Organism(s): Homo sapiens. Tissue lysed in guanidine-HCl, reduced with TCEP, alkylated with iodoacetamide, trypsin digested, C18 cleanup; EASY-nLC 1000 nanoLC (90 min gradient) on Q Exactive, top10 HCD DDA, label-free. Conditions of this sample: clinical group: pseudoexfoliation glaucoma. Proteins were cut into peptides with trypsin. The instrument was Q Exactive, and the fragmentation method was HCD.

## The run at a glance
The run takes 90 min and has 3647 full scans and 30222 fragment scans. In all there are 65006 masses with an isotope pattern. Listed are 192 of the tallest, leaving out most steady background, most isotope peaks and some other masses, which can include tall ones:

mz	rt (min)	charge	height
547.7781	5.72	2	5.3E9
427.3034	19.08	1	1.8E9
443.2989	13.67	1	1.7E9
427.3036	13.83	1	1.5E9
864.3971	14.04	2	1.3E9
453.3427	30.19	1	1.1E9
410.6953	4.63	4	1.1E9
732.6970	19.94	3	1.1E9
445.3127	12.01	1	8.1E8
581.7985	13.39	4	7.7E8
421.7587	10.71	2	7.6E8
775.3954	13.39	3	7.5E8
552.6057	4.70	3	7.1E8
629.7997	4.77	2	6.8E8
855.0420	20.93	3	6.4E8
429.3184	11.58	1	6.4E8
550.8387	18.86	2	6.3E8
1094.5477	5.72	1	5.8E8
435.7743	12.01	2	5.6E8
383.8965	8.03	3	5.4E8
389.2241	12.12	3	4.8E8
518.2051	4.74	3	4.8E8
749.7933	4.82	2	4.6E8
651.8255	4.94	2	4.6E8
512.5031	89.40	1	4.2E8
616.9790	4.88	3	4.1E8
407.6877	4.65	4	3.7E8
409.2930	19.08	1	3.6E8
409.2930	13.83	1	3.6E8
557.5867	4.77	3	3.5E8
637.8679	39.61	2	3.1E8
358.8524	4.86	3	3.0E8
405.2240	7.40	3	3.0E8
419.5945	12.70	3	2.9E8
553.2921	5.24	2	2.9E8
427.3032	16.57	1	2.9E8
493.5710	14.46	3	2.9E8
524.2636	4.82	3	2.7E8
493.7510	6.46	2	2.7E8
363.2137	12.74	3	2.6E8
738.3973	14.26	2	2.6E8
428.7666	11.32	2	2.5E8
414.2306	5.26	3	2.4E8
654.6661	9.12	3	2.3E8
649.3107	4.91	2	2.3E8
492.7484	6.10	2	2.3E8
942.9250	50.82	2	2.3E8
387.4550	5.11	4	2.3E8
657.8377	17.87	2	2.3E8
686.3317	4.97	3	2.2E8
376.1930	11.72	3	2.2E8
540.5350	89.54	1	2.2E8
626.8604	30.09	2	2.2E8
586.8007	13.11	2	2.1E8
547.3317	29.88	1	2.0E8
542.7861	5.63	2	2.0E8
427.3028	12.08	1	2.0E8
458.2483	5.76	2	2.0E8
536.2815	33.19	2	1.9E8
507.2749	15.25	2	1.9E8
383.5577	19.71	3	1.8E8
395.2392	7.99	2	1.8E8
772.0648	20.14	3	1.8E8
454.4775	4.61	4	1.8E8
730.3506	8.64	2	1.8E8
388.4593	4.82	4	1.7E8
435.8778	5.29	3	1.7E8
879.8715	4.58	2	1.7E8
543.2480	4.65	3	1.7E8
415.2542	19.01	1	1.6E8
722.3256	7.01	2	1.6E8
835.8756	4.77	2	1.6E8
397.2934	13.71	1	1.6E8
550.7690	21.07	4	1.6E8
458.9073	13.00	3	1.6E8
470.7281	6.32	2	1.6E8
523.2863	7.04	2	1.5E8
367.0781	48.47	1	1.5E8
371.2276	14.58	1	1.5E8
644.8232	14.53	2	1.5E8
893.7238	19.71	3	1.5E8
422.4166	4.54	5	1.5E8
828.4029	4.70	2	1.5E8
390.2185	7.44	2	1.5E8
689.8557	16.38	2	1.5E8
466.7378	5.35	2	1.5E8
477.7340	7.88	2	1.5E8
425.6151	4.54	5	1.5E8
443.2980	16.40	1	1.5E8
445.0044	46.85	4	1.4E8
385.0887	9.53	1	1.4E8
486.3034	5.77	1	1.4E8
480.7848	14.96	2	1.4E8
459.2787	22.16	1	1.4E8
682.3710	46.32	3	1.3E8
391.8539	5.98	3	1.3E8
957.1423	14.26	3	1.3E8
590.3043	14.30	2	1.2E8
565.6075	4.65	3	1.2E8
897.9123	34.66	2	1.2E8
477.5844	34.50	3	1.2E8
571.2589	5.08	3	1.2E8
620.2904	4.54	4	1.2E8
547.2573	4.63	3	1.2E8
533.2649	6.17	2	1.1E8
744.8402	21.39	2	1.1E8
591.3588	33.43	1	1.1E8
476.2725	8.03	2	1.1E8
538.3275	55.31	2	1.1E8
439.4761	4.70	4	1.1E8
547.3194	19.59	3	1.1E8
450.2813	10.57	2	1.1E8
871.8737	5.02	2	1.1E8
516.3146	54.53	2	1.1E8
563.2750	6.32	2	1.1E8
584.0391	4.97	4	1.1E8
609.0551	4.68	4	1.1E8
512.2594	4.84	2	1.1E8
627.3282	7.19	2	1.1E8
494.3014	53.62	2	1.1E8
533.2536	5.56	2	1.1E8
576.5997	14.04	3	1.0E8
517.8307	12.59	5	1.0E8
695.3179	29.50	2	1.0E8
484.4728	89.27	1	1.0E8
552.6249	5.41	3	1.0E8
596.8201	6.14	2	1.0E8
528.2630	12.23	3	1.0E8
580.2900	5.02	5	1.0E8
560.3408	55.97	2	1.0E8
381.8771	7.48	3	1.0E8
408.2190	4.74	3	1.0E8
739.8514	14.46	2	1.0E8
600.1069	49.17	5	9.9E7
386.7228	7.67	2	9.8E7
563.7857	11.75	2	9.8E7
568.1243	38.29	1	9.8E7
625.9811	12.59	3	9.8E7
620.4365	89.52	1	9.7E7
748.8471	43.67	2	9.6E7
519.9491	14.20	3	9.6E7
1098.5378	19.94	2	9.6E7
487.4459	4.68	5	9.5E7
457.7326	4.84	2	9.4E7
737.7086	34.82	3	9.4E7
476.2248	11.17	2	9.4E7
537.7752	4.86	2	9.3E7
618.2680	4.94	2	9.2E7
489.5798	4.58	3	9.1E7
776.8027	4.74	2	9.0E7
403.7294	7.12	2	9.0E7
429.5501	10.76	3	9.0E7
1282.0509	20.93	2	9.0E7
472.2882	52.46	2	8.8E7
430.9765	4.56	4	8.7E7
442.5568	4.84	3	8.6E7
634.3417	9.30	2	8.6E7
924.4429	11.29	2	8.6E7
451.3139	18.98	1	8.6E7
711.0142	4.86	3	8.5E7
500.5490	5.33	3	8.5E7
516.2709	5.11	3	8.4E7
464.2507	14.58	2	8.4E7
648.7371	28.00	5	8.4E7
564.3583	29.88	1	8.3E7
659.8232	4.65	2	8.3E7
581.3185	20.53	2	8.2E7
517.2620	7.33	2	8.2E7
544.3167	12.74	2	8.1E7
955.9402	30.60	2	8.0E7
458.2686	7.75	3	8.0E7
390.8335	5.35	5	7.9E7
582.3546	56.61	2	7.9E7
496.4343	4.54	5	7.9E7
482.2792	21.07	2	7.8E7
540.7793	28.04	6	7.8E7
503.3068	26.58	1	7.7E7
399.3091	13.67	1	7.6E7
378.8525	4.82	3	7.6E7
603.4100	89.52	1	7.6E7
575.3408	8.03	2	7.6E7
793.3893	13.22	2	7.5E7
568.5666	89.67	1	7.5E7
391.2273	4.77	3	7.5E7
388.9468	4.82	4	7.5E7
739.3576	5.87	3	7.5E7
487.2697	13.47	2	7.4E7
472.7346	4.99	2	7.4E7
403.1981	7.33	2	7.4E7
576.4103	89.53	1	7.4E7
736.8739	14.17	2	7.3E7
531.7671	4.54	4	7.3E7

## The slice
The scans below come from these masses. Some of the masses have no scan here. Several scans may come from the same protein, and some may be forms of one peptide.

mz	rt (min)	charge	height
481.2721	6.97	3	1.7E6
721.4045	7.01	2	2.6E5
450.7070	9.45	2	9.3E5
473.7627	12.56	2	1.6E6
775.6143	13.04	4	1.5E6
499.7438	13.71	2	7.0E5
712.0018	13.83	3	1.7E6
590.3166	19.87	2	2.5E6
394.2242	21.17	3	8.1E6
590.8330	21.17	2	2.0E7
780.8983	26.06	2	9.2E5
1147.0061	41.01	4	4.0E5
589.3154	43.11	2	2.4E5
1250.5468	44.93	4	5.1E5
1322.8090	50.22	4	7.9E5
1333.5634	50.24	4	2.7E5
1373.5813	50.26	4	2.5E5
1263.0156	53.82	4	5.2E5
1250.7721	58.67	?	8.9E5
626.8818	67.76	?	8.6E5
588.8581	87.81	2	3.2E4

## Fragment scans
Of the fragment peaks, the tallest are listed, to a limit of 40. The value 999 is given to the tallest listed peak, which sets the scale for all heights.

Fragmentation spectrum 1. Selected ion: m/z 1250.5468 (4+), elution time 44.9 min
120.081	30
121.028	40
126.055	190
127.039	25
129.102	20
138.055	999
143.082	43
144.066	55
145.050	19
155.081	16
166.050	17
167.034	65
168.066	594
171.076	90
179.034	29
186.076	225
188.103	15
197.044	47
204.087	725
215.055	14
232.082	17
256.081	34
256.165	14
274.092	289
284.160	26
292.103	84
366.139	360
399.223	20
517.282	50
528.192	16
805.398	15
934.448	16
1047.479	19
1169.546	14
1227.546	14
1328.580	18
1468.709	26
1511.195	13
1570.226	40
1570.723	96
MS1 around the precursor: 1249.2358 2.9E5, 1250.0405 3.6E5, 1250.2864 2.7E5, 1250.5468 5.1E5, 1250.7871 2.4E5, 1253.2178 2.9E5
Peptide call: unknown

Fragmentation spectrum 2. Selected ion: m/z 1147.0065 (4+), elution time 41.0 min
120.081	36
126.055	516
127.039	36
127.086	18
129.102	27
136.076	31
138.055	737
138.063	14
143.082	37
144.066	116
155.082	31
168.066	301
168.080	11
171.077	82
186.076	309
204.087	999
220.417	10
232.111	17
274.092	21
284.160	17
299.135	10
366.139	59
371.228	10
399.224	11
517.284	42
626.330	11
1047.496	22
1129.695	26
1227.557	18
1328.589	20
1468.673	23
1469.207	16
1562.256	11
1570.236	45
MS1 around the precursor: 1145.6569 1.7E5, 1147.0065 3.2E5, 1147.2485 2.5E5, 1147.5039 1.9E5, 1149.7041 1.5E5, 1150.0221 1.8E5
Peptide call: not identified

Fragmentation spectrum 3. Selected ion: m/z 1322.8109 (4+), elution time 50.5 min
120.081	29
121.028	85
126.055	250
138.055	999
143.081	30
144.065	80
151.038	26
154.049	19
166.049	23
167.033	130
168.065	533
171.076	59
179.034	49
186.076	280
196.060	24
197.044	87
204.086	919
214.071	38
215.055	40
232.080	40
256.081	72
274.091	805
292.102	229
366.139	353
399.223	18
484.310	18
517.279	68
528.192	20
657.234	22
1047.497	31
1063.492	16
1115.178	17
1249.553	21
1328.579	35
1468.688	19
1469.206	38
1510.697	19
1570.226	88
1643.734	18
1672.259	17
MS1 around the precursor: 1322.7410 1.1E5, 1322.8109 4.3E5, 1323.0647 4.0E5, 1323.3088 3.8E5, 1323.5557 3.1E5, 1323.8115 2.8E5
Peptide call: no confident match

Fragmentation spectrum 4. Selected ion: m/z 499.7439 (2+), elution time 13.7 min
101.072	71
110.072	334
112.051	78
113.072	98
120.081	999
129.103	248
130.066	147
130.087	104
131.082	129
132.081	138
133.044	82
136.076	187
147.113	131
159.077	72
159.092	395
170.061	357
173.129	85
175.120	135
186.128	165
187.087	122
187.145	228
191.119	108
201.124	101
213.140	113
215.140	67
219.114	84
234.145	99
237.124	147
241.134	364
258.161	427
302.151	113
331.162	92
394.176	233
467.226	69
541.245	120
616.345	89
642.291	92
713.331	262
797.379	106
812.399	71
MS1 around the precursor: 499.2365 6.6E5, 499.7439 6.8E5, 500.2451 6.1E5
Peptide call: WVATFC[Carbamidomethyl]SK
Match confidence: 99%
From: Beta-1,3-galactosyltransferase 1 (B3GALT1, Q9Y5Z6)
What each peak is: {"immonium F": 120.081, "y1-H2O": 129.103, "y1-NH3": 130.087, "immonium C(cam)": 133.044, "y1": 147.113, "immonium W": 159.092, "y2": 234.145, "a2": 258.161, "y3": 394.176, "y4": 541.245, "y5": 642.291, "y6": 713.331, "y7": 812.399}

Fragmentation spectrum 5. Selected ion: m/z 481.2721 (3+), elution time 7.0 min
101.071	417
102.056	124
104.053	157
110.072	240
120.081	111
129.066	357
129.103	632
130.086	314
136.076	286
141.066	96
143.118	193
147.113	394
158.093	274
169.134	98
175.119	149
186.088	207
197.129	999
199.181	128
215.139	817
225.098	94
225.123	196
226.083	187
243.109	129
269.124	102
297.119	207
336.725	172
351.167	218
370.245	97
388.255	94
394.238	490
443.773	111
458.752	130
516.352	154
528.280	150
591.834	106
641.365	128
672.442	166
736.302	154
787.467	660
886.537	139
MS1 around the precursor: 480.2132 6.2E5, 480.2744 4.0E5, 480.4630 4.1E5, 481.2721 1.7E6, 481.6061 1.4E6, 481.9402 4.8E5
Peptide call: EIQNAVN[Deamidated]GVKQIK
Match confidence: 99%
From: Clusterin (CLU, P10909)
What each peak is: {"immonium Q": 101.071, "a1": 102.056, "y1-H2O": 129.103, "y1-NH3": 130.086, "y1": 147.113, "a2": 215.139, "b2-H2O": 225.123, "y6++": 336.725, "y3-H2O": 370.245, "y3": 388.255, "y7++": 394.238, "y8++": 443.773, "y4": 516.352, "y11-NH3++": 591.834, "y6": 672.442, "y7": 787.467, "y8": 886.537}

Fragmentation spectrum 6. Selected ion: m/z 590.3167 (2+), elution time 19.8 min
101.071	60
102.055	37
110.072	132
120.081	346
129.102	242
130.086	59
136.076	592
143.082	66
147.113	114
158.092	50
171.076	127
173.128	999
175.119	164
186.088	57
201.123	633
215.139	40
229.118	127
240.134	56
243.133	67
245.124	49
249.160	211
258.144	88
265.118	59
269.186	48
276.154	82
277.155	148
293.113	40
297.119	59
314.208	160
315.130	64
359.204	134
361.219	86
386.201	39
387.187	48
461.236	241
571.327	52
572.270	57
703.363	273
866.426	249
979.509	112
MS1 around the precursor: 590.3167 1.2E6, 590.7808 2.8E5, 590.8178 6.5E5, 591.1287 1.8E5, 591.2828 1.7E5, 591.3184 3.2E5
Peptide call: SLLYLEGQEK
Match confidence: 99%
From: Collagen alpha-4(IV) chain (COL4A4, P53420)
What each peak is: {"immonium Q": 101.071, "immonium E": 102.055, "y1-H2O": 129.102, "y1-NH3": 130.086, "immonium Y": 136.076, "y1": 147.113, "GQ-CO internal": 158.092, "a2": 173.128, "GQ internal": 186.088, "b2": 201.123, "LE-CO internal": 215.139, "LE internal": 243.133, "LY-CO internal": 249.160, "y2-H2O": 258.144, "y2": 276.154, "LY internal": 277.155, "EGQ-H2O internal": 297.119, "b3": 314.208, "EGQ internal": 315.130, "y3-H2O": 386.201, "y3-NH3": 387.187, "y4": 461.236, "y5-H2O": 572.270, "y6": 703.363, "y7": 866.426, "y8": 979.509}

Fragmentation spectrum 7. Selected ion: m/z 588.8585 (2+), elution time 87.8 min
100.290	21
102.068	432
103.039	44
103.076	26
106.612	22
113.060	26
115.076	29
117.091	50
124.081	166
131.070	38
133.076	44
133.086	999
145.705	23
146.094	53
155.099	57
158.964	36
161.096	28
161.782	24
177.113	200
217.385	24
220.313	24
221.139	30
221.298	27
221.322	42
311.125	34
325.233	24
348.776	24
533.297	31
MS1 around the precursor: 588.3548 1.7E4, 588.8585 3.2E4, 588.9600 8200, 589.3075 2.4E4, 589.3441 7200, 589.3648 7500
Peptide call: no confident match

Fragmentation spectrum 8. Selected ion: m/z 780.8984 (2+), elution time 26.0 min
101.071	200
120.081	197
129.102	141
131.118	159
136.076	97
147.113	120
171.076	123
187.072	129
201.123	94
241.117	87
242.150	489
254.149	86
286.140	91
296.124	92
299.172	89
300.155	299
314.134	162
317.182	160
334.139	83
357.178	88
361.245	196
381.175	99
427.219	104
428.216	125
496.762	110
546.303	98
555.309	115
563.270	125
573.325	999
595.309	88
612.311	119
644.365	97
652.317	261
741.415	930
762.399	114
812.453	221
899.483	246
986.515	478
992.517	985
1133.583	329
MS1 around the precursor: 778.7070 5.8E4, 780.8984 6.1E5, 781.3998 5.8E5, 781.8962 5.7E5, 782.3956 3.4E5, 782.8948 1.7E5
Peptide call: ADLQFSSAPAPDTLK
Match confidence: 99%
From: Collagen alpha-4(IV) chain (COL4A4, P53420)
What each peak is: {"immonium Q": 101.071, "immonium F": 120.081, "y1-H2O": 129.102, "y1": 147.113, "b2": 187.072, "LQ internal": 242.150, "PDT-H2O internal": 296.124, "b3": 300.155, "PDT internal": 314.134, "DLQ internal": 357.178, "y3": 361.245, "PAPD internal": 381.175, "PDTL internal": 427.219, "b4": 428.216, "y5-H2O": 555.309, "y5": 573.325, "PAPDTL internal": 595.309, "y6": 644.365, "y7": 741.415, "y8": 812.453, "y9": 899.483, "y10": 986.515, "y11": 1133.583}

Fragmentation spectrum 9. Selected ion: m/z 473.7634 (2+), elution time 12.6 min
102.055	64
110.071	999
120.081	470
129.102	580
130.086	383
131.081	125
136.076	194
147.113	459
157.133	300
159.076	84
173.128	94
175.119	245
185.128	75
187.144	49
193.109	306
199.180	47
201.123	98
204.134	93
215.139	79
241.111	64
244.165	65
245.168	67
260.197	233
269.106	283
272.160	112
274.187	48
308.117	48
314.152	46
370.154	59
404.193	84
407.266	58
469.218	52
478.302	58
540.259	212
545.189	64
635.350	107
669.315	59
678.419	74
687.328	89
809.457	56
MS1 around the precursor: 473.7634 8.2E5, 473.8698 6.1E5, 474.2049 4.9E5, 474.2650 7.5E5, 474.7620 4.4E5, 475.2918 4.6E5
Peptide call: HMTVAFLK
Match confidence: 99%
From: Galactose-3-O-sulfotransferase 3 (GAL3ST3, Q96A11)
What each peak is: {"immonium H": 110.071, "immonium F": 120.081, "y1-H2O": 129.102, "y1-NH3": 130.086, "y1": 147.113, "TV-CO internal": 173.128, "TV internal": 201.123, "a2": 241.111, "y2": 260.197, "b2": 269.106, "TVA internal": 272.160, "b3": 370.154, "y3": 407.266, "b4": 469.218, "y4": 478.302, "b5": 540.259, "b6-H2O": 669.315, "y6": 678.419, "b6": 687.328, "y7": 809.457}

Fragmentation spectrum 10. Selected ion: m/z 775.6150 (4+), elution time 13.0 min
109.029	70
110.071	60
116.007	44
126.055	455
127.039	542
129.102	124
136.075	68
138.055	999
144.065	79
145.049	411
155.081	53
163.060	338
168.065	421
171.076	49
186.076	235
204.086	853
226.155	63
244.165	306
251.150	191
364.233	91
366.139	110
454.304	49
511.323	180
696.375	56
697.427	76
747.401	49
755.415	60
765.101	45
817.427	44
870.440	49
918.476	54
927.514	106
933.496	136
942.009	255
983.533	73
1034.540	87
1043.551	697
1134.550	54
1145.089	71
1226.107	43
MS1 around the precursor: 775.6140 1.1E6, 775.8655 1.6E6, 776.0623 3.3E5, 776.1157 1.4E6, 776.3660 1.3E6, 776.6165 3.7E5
Peptide call: LHINHNN[Glycan:HexNAc2Hex5]LTESVGPLPK
Match confidence: 90%
From: Lumican (LUM, P51884)
What each peak is: {"immonium H": 110.071, "y1-H2O": 129.102, "HexNAc fragment": 138.055, "HexNAc fragment": 144.065, "GP internal": 155.081, "HexNAc-2H2O": 168.065, "HexNAc-H2O": 186.076, "HexNAc": 204.086, "y2-H2O": 226.155, "y2": 244.165, "b2": 251.150, "b3": 364.233, "HexHexNAc": 366.139, "y4": 454.304, "y5": 511.323, "y7": 697.427, "y9": 927.514, "Y0++": 942.009, "Y1++": 1043.551, "Y2++": 1145.089, "Y3++": 1226.107}

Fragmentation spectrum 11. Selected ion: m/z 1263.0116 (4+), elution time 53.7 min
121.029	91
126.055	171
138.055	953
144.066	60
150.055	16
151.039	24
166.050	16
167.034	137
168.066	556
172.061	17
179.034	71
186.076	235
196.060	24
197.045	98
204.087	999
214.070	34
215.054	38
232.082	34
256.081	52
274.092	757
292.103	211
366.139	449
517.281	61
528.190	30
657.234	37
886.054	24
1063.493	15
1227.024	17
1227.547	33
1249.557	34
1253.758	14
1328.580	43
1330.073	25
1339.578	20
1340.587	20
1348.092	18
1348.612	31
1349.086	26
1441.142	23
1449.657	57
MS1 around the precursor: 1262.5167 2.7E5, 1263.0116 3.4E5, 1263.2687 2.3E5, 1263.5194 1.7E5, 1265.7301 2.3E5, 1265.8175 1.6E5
Peptide call: none found

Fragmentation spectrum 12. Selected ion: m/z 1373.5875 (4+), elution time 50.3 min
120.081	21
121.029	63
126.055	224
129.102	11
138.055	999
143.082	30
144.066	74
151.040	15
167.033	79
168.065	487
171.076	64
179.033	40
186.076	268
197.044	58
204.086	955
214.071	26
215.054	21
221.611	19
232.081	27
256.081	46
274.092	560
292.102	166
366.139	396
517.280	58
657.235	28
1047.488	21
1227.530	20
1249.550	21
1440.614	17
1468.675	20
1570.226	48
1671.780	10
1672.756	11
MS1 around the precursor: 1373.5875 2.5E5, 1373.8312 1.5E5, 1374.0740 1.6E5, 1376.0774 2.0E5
Peptide call: no confident match

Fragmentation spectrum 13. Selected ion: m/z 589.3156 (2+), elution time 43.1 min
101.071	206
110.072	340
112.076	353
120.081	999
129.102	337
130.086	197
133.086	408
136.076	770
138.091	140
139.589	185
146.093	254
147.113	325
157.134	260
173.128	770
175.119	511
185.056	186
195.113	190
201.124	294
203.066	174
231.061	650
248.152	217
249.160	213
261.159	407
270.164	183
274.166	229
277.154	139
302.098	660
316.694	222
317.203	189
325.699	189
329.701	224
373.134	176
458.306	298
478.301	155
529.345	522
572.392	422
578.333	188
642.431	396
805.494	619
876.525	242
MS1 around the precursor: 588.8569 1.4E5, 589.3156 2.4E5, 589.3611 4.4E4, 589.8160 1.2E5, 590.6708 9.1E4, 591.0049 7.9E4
Peptide call: DDAAYLAGLIR
Match confidence: 99%
From: Galactose-3-O-sulfotransferase 3 (GAL3ST3, Q96A11)
What each peak is: {"immonium Y": 136.076, "y1": 175.119, "a2": 203.066, "b2": 231.061, "b3": 302.098, "b4": 373.134, "y4": 458.306, "y5": 529.345, "y6": 642.431, "y7": 805.494, "y8": 876.525}

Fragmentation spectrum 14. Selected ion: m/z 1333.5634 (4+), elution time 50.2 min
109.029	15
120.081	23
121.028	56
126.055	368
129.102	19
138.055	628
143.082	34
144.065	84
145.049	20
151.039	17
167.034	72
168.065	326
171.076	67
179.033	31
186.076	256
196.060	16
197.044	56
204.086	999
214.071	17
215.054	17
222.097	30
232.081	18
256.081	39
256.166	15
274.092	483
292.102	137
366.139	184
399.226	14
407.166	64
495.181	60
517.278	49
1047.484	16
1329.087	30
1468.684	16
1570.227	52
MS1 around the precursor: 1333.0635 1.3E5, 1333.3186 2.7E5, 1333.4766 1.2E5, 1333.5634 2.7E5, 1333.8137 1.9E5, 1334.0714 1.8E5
Peptide call: unknown

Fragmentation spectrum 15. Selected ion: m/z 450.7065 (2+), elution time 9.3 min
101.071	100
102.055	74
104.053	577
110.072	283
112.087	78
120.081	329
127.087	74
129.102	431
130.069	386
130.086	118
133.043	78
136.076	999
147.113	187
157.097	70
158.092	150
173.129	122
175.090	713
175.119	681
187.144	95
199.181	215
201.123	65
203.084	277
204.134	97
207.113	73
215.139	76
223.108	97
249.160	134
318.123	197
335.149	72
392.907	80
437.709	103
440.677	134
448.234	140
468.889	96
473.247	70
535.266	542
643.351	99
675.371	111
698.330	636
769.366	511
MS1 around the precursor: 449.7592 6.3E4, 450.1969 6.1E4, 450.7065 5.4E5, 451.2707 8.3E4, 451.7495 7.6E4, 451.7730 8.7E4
Peptide call: MAYSLC[Carbamidomethyl]R
Match confidence: 99%
From: Beta-1,3-galactosyltransferase 1 (B3GALT1, Q9Y5Z6)
What each peak is: {"immonium M": 104.053, "immonium R-NH3": 112.087, "immonium C(cam)": 133.043, "immonium Y": 136.076, "y1-NH3": 158.092, "SL-CO internal": 173.129, "a2": 175.090, "y1": 175.119, "SL internal": 201.123, "b2": 203.084, "y2-NH3": 318.123, "y2": 335.149, "y3": 448.234, "y4": 535.266, "y5": 698.330, "y6": 769.366}

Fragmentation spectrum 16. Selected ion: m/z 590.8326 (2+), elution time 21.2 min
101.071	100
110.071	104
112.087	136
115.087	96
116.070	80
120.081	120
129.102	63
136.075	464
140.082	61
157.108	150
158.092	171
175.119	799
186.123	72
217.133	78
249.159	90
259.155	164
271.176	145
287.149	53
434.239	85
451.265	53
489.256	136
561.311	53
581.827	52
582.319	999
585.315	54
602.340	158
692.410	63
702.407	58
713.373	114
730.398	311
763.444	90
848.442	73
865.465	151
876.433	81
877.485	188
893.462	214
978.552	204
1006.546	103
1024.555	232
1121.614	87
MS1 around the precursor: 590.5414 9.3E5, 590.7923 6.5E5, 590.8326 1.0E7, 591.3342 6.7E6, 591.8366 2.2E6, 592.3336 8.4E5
Peptide call: RFNALQYLR
Match confidence: 99%
From: Lumican (LUM, P51884)
What each peak is: {"immonium Q": 101.071, "immonium R-NH3": 112.087, "immonium F": 120.081, "immonium Y": 136.075, "y1-H2O": 157.108, "y1-NH3": 158.092, "y1": 175.119, "y2-NH3": 271.176, "b2-NH3": 287.149, "y3-NH3": 434.239, "y3": 451.265, "b4": 489.256, "y4-H2O": 561.311, "precursor-H2O++": 581.827, "precursor-NH3++": 582.319, "b5-NH3": 585.315, "b5": 602.340, "y5": 692.410, "a6": 702.407, "b6-NH3": 713.373, "b6": 730.398, "y6": 763.444, "a7": 865.465, "b7-NH3": 876.433, "y7": 877.485, "b7": 893.462, "a8": 978.552, "b8": 1006.546, "y8": 1024.555}

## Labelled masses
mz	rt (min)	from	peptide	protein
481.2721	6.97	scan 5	EIQNAVN[Deamidated]GVKQIK	CLU
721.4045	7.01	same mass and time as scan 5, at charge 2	EIQNAVN[Deamidated]GVKQIK	CLU
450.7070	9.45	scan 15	MAYSLC[Carbamidomethyl]R	B3GALT1
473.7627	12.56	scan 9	HMTVAFLK	GAL3ST3
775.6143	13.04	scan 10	LHINHNN[Glycan:HexNAc2Hex5]LTESVGPLPK	LUM
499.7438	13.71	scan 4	WVATFC[Carbamidomethyl]SK	B3GALT1
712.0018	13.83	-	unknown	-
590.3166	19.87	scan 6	SLLYLEGQEK	COL4A4
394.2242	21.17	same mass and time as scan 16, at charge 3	RFNALQYLR	LUM
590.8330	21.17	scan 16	RFNALQYLR	LUM
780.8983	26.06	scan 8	ADLQFSSAPAPDTLK	COL4A4
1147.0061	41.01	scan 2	unknown	-
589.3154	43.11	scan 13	DDAAYLAGLIR	GAL3ST3
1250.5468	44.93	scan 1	unknown	-
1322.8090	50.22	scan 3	unknown	-
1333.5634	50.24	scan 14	unknown	-
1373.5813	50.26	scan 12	unknown	-
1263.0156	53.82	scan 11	unknown	-
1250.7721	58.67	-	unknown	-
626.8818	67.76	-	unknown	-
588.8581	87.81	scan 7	unknown	-

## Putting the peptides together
- Scans 4 and 15: 2 peptides of Beta-1,3-galactosyltransferase 1 (B3GALT1, Q9Y5Z6). These scans cover residues 162-169 and 290-296 of its 326 residues.
- Scans 6 and 8: 2 peptides of Collagen alpha-4(IV) chain (COL4A4, P53420). These scans cover residues 1492-1501 and 1657-1671 of its 1690 residues.
- Scans 9 and 13: 2 peptides of Galactose-3-O-sulfotransferase 3 (GAL3ST3, Q96A11). These scans cover residues 63-70 and 219-229 of its 431 residues.
- Scans 10 and 16: 2 peptides of Lumican (LUM, P51884). These scans cover residues 121-137 and 227-235 of its 338 residues.